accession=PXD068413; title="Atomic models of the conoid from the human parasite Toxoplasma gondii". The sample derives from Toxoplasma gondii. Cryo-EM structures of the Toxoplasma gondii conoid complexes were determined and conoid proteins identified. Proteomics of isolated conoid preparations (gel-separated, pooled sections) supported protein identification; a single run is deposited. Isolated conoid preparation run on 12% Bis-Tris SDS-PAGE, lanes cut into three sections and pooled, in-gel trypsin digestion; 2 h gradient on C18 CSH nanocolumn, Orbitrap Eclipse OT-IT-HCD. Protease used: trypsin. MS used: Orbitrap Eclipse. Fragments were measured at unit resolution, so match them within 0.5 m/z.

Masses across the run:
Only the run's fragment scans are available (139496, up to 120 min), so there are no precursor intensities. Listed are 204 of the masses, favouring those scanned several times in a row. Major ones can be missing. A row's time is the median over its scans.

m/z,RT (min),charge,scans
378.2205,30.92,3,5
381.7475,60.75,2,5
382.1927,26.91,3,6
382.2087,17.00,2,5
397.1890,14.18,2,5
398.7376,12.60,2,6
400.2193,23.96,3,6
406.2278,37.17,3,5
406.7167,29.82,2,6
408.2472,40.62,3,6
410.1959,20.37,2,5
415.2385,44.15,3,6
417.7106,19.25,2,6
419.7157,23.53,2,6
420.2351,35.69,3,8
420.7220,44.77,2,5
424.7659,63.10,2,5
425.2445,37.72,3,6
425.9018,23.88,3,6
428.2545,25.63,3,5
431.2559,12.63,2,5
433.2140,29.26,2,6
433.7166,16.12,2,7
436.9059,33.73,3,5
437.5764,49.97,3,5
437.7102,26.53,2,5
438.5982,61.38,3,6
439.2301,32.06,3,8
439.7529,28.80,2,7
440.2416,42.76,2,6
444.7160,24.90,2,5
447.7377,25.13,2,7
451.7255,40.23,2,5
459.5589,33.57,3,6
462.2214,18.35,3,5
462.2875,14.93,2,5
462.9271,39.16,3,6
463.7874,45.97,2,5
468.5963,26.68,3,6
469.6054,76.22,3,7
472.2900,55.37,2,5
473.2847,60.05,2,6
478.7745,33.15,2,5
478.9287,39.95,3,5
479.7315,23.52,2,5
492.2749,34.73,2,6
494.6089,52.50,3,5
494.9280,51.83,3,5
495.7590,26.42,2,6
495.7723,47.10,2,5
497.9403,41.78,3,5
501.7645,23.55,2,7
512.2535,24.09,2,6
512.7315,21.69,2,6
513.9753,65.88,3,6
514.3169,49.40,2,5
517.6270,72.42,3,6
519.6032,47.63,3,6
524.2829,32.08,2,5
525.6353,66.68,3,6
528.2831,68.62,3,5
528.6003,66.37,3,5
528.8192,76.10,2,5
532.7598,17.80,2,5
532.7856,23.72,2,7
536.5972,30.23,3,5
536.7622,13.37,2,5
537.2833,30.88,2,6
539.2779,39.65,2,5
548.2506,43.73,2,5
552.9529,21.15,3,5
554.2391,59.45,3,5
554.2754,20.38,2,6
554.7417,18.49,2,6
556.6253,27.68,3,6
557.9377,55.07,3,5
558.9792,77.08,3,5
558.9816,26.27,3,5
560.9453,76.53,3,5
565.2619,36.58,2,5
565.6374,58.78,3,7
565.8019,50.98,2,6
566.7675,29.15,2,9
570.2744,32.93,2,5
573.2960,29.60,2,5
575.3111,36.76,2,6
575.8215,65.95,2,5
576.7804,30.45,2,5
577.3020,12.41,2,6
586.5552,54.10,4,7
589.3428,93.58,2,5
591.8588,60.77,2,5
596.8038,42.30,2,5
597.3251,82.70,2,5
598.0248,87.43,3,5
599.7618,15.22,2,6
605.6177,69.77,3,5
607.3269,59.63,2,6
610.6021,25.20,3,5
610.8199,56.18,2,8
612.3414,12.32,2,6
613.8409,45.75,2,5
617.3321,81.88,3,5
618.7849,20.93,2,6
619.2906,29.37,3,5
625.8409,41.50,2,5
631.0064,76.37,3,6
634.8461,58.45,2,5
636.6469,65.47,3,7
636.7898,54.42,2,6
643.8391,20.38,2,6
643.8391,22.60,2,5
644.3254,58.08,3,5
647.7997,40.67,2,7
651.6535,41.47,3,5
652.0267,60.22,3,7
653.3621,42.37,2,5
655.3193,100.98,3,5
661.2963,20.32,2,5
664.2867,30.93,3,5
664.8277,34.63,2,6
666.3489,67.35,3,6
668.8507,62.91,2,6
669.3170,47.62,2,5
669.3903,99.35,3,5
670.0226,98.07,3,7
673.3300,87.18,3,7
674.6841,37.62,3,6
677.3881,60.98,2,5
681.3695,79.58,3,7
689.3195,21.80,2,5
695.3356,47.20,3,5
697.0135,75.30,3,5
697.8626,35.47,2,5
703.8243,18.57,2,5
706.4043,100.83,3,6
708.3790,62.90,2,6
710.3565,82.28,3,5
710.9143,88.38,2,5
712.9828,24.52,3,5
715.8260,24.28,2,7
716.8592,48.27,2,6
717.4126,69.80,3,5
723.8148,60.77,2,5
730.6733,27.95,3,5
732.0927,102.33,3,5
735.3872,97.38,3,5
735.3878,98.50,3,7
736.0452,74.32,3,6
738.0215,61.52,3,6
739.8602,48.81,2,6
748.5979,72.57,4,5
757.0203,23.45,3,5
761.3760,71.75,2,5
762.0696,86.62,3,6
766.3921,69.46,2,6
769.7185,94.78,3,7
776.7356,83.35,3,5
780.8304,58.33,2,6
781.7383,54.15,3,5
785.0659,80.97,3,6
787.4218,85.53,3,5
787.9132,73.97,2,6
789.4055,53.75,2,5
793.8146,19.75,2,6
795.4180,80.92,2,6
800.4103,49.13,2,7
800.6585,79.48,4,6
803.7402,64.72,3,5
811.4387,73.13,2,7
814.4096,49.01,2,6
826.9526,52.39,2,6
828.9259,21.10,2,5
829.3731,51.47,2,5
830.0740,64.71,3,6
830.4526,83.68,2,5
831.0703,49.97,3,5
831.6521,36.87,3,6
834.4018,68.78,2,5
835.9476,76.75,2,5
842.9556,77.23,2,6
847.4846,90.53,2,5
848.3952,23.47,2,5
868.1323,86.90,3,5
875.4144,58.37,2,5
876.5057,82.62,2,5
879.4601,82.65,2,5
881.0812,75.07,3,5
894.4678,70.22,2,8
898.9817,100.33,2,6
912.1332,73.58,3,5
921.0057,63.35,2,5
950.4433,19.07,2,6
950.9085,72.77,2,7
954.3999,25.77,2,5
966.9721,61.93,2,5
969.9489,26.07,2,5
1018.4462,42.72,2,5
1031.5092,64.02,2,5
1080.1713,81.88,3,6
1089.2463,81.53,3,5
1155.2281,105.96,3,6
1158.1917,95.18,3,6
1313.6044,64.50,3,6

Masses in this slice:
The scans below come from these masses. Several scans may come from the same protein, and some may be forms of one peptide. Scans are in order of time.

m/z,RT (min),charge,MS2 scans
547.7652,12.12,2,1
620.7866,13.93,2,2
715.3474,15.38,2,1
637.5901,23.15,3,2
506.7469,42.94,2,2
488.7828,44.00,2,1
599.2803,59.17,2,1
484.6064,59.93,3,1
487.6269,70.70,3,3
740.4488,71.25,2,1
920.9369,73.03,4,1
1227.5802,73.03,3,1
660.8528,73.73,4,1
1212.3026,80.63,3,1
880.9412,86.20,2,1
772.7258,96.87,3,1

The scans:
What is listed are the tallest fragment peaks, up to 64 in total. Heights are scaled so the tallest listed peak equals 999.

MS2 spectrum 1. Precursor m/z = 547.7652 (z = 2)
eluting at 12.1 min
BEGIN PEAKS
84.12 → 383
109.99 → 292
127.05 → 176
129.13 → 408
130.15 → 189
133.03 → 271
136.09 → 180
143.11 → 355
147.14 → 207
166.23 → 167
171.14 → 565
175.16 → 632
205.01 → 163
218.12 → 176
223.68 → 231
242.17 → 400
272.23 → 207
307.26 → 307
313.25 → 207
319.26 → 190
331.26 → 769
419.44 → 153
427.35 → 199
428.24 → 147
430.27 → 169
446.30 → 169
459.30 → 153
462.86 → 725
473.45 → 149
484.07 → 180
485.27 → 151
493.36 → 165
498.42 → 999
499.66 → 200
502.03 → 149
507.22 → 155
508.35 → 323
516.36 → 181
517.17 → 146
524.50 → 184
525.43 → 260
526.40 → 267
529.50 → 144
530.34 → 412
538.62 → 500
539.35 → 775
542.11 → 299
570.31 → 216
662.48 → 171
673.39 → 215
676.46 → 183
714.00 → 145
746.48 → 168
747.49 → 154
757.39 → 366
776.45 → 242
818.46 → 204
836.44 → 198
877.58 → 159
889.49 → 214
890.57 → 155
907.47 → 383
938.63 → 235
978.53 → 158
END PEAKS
Assignments: y1 +R at 175.16, y2 +R at 331.26, y3 +D at 446.30, y6++ +YED at 427.35, y7++ +A at 462.86, y8++ +A at 498.42, b2 +VA at 171.14, b3 +A at 242.17, y2-H2O at 313.25, b5-H2O at 516.36, a2 at 143.11, precursor-H2O++ at 538.62, immonium Y at 136.09
Assignment: VAAYEDDRR (good, 90%)

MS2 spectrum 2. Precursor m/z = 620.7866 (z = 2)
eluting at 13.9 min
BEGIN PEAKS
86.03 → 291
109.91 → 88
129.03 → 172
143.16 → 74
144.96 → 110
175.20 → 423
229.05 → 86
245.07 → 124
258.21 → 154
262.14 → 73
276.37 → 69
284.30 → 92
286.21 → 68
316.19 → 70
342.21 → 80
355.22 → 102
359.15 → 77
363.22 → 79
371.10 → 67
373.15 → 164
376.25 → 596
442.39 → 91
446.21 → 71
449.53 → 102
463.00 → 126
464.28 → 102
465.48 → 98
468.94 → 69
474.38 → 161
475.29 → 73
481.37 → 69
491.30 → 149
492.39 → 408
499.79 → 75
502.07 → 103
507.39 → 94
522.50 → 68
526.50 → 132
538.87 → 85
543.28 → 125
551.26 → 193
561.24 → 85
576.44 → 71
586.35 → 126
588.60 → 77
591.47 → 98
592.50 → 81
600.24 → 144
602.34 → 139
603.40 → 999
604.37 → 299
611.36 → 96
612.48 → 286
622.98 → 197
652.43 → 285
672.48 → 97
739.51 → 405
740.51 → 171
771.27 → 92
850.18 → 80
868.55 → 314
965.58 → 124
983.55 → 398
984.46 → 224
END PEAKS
Assignments: y1 +R at 175.20, y2 +S at 262.14, y3 +T at 363.22, y4 +T at 464.28, y5 +S at 551.26, y6 +T at 652.43, y7 +S at 739.51, y8 +E at 868.55, y9 +D at 983.55, y9++ at 492.39, b2 +SG at 144.96, b3 +L at 258.21, b4 +D at 373.15, b5 +E at 502.07, y4-H2O at 446.21, y9-H2O at 965.58, b4-H2O at 355.22, b7-H2O at 672.48, a5 at 474.38, immonium L/I at 86.03, y7 13C at 740.51, y9 13C at 984.46
Assignment: SGLDESTSTTSR (firm, 99%)

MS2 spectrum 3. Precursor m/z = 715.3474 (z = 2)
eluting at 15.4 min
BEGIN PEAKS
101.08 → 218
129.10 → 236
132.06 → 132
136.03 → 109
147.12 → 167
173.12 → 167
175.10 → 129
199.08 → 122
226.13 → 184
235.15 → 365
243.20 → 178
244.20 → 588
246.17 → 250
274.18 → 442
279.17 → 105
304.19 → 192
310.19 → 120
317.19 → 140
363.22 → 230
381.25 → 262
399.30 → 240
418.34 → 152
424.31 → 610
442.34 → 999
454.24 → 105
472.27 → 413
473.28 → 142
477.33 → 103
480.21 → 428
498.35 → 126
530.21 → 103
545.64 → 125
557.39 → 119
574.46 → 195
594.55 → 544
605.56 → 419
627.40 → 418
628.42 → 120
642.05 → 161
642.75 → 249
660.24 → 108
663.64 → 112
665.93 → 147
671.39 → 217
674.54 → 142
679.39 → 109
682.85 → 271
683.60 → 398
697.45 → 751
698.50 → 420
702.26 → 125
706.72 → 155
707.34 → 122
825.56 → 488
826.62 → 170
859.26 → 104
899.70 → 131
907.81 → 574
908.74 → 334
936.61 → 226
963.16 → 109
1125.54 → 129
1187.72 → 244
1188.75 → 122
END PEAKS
Assignments: y1 +K at 147.12, y2 +Y at 310.19, y4 +GY at 530.21, y5 +P at 627.40, y7 +PT at 825.56, y10 +PHQ at 1187.72, y10++ at 594.55, b2 +NQ at 243.20, b4 +PH at 477.33, b5 +Q at 605.56, b6 +P at 702.26, y8-NH3 at 936.61, b2-NH3 at 226.13, precursor-H2O++ at 706.72, immonium Y at 136.03, y5 13C at 628.42, y7 13C at 826.62, y10 13C at 1188.75
Assignment: NQPHQPTPGYYK (firm, 99%)

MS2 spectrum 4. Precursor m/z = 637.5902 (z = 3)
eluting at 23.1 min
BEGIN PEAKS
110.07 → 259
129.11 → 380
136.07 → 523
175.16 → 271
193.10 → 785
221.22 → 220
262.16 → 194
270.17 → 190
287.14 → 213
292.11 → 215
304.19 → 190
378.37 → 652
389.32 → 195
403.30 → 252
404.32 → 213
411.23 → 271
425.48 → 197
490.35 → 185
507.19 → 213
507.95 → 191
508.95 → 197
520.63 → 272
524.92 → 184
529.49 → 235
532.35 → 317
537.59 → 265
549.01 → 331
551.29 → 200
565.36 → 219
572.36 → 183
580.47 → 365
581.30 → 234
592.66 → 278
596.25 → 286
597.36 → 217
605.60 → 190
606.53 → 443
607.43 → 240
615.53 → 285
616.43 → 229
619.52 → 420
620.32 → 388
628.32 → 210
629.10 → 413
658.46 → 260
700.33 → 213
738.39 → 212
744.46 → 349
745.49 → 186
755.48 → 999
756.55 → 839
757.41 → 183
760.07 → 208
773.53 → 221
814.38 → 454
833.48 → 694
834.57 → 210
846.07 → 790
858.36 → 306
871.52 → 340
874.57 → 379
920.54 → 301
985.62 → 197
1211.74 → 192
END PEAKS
Assignments: y1 +R at 175.16, y5 at 403.30, y6 +E at 532.35, y9 +PGF at 833.48, y10 +S at 920.54, y11++ +H at 529.49, y13 +PG at 1211.74, y13++ at 606.53, y15++ +C(+57.02)M(+15.99) at 760.07, y15+++ at 507.19, y17++ +GD at 846.07, b2 +GY at 221.22, b6 at 700.33, a2 at 193.10, immonium H at 110.07, immonium Y at 136.07, y9 13C at 834.57
Assignment: GYGDC(+57.02)M(+15.99)PGHSPGFEGGGGR (firm, 99%)

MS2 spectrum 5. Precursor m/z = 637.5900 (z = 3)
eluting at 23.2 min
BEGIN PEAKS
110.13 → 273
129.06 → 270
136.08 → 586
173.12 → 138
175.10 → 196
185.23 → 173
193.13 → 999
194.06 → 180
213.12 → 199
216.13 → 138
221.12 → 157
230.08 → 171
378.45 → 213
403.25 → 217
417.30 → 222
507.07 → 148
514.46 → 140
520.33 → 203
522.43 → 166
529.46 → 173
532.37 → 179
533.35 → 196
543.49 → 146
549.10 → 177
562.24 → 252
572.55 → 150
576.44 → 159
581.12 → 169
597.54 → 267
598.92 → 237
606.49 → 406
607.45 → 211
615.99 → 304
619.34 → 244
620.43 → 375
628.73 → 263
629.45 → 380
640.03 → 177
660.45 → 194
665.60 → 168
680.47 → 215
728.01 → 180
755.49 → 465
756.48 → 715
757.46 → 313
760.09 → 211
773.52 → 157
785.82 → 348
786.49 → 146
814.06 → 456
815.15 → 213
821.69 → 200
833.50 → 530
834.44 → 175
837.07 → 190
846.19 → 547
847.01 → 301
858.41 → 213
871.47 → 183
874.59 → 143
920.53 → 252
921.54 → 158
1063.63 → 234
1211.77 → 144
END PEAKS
The same precursor as scan 4 and at about the same time. The peaks in common include scan 4's y9, y10, y11++, y13, y13++, y15++, y15+++ and y17++.
Assignments: y1 +R at 175.10, y5 at 403.25, y6 +E at 532.37, y9 +PGF at 833.50, y9++ at 417.30, y10 +S at 920.53, y11++ +H at 529.46, y13 +PG at 1211.77, y13++ at 606.49, y15++ +C(+57.02)M(+15.99) at 760.09, y15+++ at 507.07, y17++ +GD at 846.19, b2 +GY at 221.12, y13-H2O++ at 597.54, a2 at 193.13, immonium H at 110.13, immonium Y at 136.08, y9 13C at 834.44, y10 13C at 921.54
Assignment: GYGDC(+57.02)M(+15.99)PGHSPGFEGGGGR (firm, 99%)

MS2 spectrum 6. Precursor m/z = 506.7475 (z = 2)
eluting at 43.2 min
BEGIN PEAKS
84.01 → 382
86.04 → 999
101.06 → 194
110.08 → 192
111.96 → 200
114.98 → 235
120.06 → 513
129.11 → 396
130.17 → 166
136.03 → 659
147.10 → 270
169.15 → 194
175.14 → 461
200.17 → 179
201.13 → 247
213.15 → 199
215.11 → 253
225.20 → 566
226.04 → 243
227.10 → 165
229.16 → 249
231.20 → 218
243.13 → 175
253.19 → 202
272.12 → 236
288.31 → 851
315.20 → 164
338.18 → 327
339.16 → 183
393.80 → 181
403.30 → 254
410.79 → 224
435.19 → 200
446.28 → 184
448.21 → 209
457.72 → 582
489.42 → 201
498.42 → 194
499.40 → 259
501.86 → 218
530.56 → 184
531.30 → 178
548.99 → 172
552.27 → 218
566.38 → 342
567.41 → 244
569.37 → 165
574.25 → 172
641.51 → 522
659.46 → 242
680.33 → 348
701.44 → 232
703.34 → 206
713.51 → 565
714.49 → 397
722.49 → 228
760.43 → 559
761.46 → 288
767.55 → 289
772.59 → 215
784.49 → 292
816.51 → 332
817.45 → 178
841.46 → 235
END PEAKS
Assignments: y1 +R at 175.14, y2 +L at 288.31, y3 +D at 403.30, y4 +Y at 566.38, y5 +F at 713.51, y6 +A at 784.49, y7 +G at 841.46, b2 +GG at 114.98, b4 +GG at 229.16, a4 at 201.13, immonium L/I at 86.04, immonium F at 120.06, immonium Y at 136.03
Assignment: GGGGAFYDLR (firm, 99%)

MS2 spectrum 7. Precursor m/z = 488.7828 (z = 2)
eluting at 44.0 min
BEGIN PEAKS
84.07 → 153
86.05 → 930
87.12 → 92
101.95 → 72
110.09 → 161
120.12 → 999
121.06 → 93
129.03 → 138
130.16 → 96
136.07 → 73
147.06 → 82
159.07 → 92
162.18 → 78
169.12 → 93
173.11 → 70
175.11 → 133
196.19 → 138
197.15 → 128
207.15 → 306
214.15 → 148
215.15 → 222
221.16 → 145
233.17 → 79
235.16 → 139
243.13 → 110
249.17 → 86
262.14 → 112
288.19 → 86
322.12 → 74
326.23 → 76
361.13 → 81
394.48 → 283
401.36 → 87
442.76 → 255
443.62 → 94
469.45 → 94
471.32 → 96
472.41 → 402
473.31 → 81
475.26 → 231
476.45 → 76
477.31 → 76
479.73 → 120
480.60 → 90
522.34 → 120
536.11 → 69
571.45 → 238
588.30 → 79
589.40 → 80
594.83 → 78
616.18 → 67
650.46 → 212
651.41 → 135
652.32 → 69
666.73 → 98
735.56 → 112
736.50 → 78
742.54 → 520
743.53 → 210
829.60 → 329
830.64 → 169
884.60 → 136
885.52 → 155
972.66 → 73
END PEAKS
Assignments: y1 +R at 175.11, y2 +I at 288.19, y3 +L at 401.36, y4 +A at 472.41, y5 +V at 571.45, y7 +GN at 742.54, y8 +S at 829.60, b2 +FS at 235.16, a2 at 207.15, a5 at 477.31, precursor-H2O++ at 479.73, immonium L/I at 86.05, y4 13C at 473.31, y7 13C at 743.53, y8 13C at 830.64
Assignment: FSGNVALIR (firm, 99%)

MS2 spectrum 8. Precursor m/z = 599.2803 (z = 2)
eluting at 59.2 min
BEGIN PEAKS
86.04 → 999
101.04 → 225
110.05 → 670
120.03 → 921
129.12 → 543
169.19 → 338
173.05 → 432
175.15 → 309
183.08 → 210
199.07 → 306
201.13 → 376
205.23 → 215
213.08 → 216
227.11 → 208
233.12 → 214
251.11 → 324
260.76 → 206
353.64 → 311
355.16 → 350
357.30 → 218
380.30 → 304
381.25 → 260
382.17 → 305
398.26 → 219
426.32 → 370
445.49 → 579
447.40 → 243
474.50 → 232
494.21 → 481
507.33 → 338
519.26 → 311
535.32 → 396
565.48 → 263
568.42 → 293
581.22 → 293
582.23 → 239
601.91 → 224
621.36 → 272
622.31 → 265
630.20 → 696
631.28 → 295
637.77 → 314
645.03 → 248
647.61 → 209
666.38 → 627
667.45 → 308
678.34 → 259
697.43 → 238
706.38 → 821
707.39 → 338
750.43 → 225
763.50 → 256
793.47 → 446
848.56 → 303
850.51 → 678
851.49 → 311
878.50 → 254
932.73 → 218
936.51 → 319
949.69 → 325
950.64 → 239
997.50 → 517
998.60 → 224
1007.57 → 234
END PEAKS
Assignments: y1 +R at 175.15, y4 +FGD at 494.21, y6 +PD at 706.38, y6++ at 353.64, y7 +S at 793.47, y8 +G at 850.51, y9 +F at 997.50, b2 +LS at 201.13, b2-H2O at 183.08, a2 at 173.05, immonium F at 120.03, y6 13C at 707.39, y9 13C at 998.60
Assignment: LSFGSPDFGDR (firm, 99%)

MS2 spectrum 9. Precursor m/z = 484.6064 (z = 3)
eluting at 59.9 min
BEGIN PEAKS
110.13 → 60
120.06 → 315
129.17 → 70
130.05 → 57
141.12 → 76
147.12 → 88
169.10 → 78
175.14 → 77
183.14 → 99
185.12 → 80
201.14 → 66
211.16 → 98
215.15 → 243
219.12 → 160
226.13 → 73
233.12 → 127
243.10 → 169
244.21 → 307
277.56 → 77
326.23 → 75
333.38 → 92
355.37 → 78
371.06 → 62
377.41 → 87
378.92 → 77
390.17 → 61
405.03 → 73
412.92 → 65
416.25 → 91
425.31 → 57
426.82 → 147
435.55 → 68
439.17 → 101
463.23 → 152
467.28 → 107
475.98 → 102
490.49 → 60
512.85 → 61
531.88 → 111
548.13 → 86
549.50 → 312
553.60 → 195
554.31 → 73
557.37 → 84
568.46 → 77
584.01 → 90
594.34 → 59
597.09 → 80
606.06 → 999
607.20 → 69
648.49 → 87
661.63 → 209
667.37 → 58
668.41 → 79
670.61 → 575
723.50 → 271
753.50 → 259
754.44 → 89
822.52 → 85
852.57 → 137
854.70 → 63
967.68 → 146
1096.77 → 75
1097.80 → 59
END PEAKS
Assignments: y1 +R at 175.14, y3 +QL at 416.25, y4 +H at 553.60, y6 +SL at 753.50, y6++ at 377.41, y7 +V at 852.57, y7++ at 426.82, y9++ +PL at 531.88, b3 +M(+15.99)LE at 390.17, b4++ +P at 244.21, y5-H2O at 648.49, b2-H2O at 243.10, a1 at 120.06, a2 at 233.12, immonium H at 110.13, y6 13C at 754.44
Assignment: M(+15.99)LEPLVSLHQLR (firm, 99%)

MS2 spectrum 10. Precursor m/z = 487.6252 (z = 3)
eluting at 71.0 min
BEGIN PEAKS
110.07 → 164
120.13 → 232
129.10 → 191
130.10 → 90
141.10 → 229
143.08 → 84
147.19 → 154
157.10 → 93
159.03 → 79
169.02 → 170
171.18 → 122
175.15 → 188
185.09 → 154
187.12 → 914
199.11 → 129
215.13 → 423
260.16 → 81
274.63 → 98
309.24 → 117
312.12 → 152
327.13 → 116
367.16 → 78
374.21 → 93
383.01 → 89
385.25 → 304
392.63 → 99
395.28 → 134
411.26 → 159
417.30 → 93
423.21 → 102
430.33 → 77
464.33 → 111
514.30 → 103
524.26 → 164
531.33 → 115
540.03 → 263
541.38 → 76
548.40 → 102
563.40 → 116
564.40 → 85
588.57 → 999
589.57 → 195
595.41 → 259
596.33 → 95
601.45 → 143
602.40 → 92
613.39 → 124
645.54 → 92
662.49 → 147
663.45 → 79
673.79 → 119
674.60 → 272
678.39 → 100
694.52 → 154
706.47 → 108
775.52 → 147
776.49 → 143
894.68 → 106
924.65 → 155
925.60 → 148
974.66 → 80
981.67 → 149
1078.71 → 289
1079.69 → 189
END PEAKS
Assignments: y1 +R at 175.15, y2 +H at 312.12, y3 +V at 411.26, y4 +L at 524.26, y5 +A at 595.41, y6 +V at 694.52, y8 +SL at 894.68, y9 +S at 981.67, y10 +P at 1078.71, y10++ at 540.03, y11++ +P at 588.57, b2 +TL at 215.13, a2 at 187.12, immonium H at 110.07, y5 13C at 596.33, y10 13C at 1079.69
Assignment: TLAPPSSLVALVHR (firm, 99%)

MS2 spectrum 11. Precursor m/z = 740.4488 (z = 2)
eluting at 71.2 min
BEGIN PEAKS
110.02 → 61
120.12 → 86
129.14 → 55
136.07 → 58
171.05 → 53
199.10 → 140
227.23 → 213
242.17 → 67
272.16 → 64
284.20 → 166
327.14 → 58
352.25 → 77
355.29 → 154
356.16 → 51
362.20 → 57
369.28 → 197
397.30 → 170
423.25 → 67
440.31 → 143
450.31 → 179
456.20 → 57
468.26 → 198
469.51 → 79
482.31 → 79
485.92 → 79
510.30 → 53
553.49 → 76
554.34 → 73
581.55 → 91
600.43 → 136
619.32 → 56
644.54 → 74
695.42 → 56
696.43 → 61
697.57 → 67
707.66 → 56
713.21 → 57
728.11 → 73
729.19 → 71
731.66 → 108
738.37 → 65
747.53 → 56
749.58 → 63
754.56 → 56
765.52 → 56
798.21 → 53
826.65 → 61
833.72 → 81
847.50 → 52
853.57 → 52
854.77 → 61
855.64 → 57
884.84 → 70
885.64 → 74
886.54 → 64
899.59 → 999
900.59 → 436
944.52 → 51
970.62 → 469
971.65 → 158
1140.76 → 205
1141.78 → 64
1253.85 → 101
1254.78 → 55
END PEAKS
Assignments: y5 at 600.43, y8 +PTT at 899.59, y8++ at 450.31, y9 +A at 970.62, y9++ at 485.92, y11 +GL at 1140.76, y12 +L at 1253.85, b2 +IL at 227.23, b4 +LG at 397.30, b6 +LA at 581.55, a4 at 369.28, a6 at 553.49, precursor-H2O++ at 731.66, y8 13C at 900.59, y9 13C at 971.65, y11 13C at 1141.78, y12 13C at 1254.78
Assignment: ILLGLAPTTPVTQR (good, 90%)

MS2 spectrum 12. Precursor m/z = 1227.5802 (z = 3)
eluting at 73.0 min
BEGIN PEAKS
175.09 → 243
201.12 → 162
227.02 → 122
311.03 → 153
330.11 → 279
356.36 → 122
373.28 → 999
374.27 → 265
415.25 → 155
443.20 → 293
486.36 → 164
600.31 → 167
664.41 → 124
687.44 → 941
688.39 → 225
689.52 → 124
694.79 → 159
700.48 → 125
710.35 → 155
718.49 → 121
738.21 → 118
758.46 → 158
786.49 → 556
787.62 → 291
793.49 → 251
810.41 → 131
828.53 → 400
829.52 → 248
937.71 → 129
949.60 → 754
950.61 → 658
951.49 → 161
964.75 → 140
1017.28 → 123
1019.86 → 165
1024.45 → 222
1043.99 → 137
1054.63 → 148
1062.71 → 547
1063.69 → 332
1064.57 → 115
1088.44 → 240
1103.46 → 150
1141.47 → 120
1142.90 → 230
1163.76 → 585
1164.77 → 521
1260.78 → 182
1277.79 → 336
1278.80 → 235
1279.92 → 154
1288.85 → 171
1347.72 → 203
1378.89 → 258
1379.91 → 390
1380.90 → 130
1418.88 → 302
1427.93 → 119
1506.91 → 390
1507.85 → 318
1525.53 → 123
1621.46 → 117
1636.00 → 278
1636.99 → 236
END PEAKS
Assignments: y1 +R at 175.09, y3 +PT at 373.28, y4 +L at 486.36, y5 +N at 600.31, y6 +S at 687.44, y7 +V at 786.49, y8 +Y at 949.60, y9 +L at 1062.71, y10 +T at 1163.76, y11 +N at 1277.79, y14 +GAT at 1506.91, y15 +E at 1636.00, b2 +AE at 201.12, b3 +E at 330.11, b4 +L at 443.20, b6 +KE at 700.48, b7 +Q at 828.53, b9 +PE at 1054.63, b13++ at 738.21, b21++ at 1088.44, y3-NH3 at 356.36, y11-NH3 at 1260.78, b7-H2O at 810.41, y12 or y27++ at 1378.89, y3 13C at 374.27, y6 13C at 688.39, y7 13C at 787.62, b7 13C at 829.52, y9 13C at 1063.69, y10 13C at 1164.77, y11 13C at 1278.80, y14 13C at 1507.85, y15 13C at 1636.99
Assignment: AEELKEQPESFEGGDGGEGVEGATNTLYVSNLPTR (firm, 99%)

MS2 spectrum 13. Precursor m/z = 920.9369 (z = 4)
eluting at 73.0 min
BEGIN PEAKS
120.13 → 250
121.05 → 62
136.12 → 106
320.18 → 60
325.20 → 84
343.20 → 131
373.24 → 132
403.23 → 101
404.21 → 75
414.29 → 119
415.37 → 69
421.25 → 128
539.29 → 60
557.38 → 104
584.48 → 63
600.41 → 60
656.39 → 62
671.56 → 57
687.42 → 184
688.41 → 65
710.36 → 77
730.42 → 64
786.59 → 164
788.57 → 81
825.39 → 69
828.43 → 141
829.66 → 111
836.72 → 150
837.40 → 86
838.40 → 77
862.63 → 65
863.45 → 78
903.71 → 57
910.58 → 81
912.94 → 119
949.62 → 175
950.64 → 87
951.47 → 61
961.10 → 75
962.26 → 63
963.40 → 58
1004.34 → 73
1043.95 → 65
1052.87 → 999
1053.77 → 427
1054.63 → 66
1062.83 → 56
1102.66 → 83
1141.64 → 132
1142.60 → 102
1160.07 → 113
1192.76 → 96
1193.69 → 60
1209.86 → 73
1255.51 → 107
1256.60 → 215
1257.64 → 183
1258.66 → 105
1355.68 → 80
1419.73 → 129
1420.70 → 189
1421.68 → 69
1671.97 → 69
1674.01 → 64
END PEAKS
Same neutral mass as scan 12, at another charge and at about the same time. Recurring here: that scan's b7, y3, y5, y6, y7, y8 and y9.
Assignments: y3 +PTR at 373.24, y5 +NL at 600.41, y6 +S at 687.42, y7 +V at 786.59, y8 +Y at 949.62, y9 +L at 1062.83, y18++ at 961.10, b7 at 828.43, b10 +PES at 1141.64, immonium F at 120.13, immonium Y at 136.12, y6 13C at 688.41, y8 13C at 950.64, b10 13C at 1142.60
Assignment: AEELKEQPESFEGGDGGEGVEGATNTLYVSNLPTR (good, 90%)

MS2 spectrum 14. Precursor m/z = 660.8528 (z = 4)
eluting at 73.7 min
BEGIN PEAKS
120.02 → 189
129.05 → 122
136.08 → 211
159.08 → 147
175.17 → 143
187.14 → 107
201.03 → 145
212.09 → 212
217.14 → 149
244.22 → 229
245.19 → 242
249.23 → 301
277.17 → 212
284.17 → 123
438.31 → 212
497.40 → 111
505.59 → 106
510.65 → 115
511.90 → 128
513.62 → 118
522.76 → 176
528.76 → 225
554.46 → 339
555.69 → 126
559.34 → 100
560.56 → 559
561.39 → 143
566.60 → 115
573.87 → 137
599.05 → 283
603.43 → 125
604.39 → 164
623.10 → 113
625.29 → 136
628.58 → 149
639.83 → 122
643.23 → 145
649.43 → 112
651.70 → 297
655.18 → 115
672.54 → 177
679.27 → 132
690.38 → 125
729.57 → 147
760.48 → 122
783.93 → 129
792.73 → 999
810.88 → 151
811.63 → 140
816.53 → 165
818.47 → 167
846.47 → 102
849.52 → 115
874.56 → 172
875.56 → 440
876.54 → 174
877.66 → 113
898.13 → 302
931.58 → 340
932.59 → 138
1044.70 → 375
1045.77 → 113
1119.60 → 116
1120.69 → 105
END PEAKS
Assignments: none made
Assignment: none found

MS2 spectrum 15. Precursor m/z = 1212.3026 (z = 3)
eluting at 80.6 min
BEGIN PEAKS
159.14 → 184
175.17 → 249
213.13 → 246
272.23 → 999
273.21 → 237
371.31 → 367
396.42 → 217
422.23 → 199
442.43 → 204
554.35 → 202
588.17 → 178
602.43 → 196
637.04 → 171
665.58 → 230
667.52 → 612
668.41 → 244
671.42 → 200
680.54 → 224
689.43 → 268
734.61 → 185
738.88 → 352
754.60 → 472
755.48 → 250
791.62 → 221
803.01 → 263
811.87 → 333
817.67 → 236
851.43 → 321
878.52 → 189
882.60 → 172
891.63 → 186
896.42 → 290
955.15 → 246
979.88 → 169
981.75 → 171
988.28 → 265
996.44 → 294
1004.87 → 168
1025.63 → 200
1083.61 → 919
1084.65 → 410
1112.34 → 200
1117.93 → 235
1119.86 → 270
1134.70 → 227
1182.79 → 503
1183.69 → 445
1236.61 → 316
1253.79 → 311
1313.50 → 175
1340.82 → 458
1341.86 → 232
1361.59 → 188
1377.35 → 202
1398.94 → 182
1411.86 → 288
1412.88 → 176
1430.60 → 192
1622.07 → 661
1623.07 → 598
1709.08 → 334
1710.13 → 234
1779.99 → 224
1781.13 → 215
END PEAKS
Assignments: y1 +R at 175.17, y2 +P at 272.23, y3 +V at 371.31, y4 +A at 442.43, y6 +PQ at 667.52, y7 +S at 754.60, y8 +Q at 882.60, y9 +N at 996.44, y10 +S at 1083.61, y11 +V at 1182.79, y12 +A at 1253.79, y13 +S at 1340.82, y14 +A at 1411.86, y16 +PL at 1622.07, y16++ at 811.87, y17 +S at 1709.08, y18 +A at 1779.99, b2 +LV at 213.13, b8 at 851.43, b11 +PSV at 1134.70, b16++ at 791.62, b18++ +SS at 878.52, b23++ at 1112.34, a6 at 665.58, y6 13C at 668.41, y7 13C at 755.48, y10 13C at 1084.65, y11 13C at 1183.69, y13 13C at 1341.86, y14 13C at 1412.88, y16 13C at 1623.07, y17 13C at 1710.13, y18 13C at 1781.13
Assignment: LVFPVHSAPSVSSSVSSSVASPLASAVSNQSPQAVPR with an M+1 precursor (firm, 99%)

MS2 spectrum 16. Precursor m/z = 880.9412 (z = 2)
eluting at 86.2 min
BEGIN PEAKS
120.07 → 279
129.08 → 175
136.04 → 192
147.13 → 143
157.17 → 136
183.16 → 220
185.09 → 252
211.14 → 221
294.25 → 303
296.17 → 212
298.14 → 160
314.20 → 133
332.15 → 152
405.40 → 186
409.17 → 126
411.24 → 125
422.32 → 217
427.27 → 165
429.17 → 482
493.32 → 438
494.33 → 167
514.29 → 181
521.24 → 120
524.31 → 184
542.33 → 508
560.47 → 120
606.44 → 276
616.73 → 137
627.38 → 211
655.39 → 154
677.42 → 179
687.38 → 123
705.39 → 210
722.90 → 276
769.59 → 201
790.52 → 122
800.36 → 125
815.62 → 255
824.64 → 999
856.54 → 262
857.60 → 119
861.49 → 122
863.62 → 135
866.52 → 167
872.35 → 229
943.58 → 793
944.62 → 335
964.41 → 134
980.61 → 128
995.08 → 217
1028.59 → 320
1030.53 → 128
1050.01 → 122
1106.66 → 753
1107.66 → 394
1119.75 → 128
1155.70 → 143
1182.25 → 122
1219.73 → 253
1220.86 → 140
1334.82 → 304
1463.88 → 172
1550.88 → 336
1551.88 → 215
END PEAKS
Assignments: y1 +K at 147.13, y2 +F at 294.25, y3 +Q at 422.32, y4 +A at 493.32, y5 +L at 606.44, y6 +Y at 769.59, y7 +S at 856.54, y7++ at 429.17, y8 +S at 943.58, y9 +Y at 1106.66, y10 +L at 1219.73, y11 +D at 1334.82, y12 +E at 1463.88, y13 +S at 1550.88, y14++ +P at 824.64, b2 +LP at 211.14, b3 +S at 298.14, b4 +E at 427.27, b5 +D at 542.33, b6 +L at 655.39, b10 at 1155.70, y1-H2O at 129.08, y14-H2O++ at 815.62, b5-H2O at 524.31, b7-H2O at 800.36, a2 at 183.16, a5 at 514.29, a6 at 627.38, a7 at 790.52, precursor-H2O++ at 872.35, immonium F at 120.07, immonium Y at 136.04, y4 13C at 494.33, y7 13C at 857.60, y8 13C at 944.62, y9 13C at 1107.66, y10 13C at 1220.86, y13 13C at 1551.88
Assignment: LPSEDLYSSYLAQFK (firm, 99%)

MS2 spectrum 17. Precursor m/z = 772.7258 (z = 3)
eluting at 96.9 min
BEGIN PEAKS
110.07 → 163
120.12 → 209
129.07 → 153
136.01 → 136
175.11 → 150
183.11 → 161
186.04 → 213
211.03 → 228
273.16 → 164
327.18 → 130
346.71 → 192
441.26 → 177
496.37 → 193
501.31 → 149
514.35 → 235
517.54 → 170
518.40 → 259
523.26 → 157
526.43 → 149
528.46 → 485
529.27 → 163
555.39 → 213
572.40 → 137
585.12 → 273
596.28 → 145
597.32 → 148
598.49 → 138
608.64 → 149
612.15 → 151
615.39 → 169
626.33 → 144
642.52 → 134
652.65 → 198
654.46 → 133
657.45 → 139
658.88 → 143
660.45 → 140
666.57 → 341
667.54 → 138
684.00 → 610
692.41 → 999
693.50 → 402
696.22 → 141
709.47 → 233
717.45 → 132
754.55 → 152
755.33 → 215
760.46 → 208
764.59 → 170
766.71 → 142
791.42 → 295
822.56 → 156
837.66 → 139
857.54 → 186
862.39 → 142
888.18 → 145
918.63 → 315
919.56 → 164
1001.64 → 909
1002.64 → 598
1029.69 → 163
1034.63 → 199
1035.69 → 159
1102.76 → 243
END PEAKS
Assignments: y1 +R at 175.11, y6 at 692.41, y7 +V at 791.42, y9 +PL at 1001.64, y10 +T at 1102.76, b2 +NA at 186.04, b3 +S at 273.16, b5 +WL at 572.40, b8 +EGV at 857.54, b4-H2O at 441.26, b5-NH3 at 555.39, immonium F at 120.12, y6 13C at 693.50, y9 13C at 1002.64
Assignment: NASWLEGVSGNVTPLVPFGESR (good, 90%)

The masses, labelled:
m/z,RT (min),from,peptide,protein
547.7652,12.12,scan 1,VAAYEDDRR,DEAD/DEAH box helicase domain-containing protein (S8F542)
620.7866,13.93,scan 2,SGLDESTSTTSR,Transmembrane protein (S8ET88)
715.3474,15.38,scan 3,NQPHQPTPGYYK,DEAD/DEAH box helicase domain-containing protein (S8F542)
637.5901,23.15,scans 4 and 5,GYGDC(+57.02)M(+15.99)PGHSPGFEGGGGR,DEAD/DEAH box helicase domain-containing protein (S8F542)
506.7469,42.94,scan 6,GGGGAFYDLR,DEAD/DEAH box helicase domain-containing protein (S8F542)
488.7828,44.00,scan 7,FSGNVALIR,RAP domain-containing protein (S8G9H8)
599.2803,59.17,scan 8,LSFGSPDFGDR,RAP domain-containing protein (S8G9H8)
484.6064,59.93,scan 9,M(+15.99)LEPLVSLHQLR,RAP domain-containing protein (S8G9H8)
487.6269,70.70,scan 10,TLAPPSSLVALVHR,RAP domain-containing protein (S8G9H8)
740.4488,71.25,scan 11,ILLGLAPTTPVTQR,RAP domain-containing protein (S8G9H8)
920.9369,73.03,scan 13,AEELKEQPESFEGGDGGEGVEGATNTLYVSNLPTR,DEAD/DEAH box helicase domain-containing protein (S8F542)
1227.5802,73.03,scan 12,AEELKEQPESFEGGDGGEGVEGATNTLYVSNLPTR,DEAD/DEAH box helicase domain-containing protein (S8F542)
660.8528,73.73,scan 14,unlabelled,-
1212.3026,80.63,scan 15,LVFPVHSAPSVSSSVSSSVASPLASAVSNQSPQAVPR with an M+1 precursor,RAP domain-containing protein (S8G9H8)
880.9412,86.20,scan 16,LPSEDLYSSYLAQFK,RAP domain-containing protein (S8G9H8)
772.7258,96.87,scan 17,NASWLEGVSGNVTPLVPFGESR,RAP domain-containing protein (S8G9H8)

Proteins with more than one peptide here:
- Scans 1, 3, 4, 5, 6, 12 and 13: 5 peptides of DEAD/DEAH box helicase domain-containing protein (TGME49_284050, S8F542). These scans cover residues 2203-2237, 2309-2320, 2444-2452, 2491-2500 and 2509-2527 of its 2564 residues.
- Scans 7, 8, 9, 10, 11, 15, 16 and 17: 8 peptides of RAP domain-containing protein (TGME49_270150, S8G9H8). These scans cover residues 345-396, 916-927, 938-951, 955-965, 1298-1306, 1572-1585 and 1779-1800 of its 1841 residues.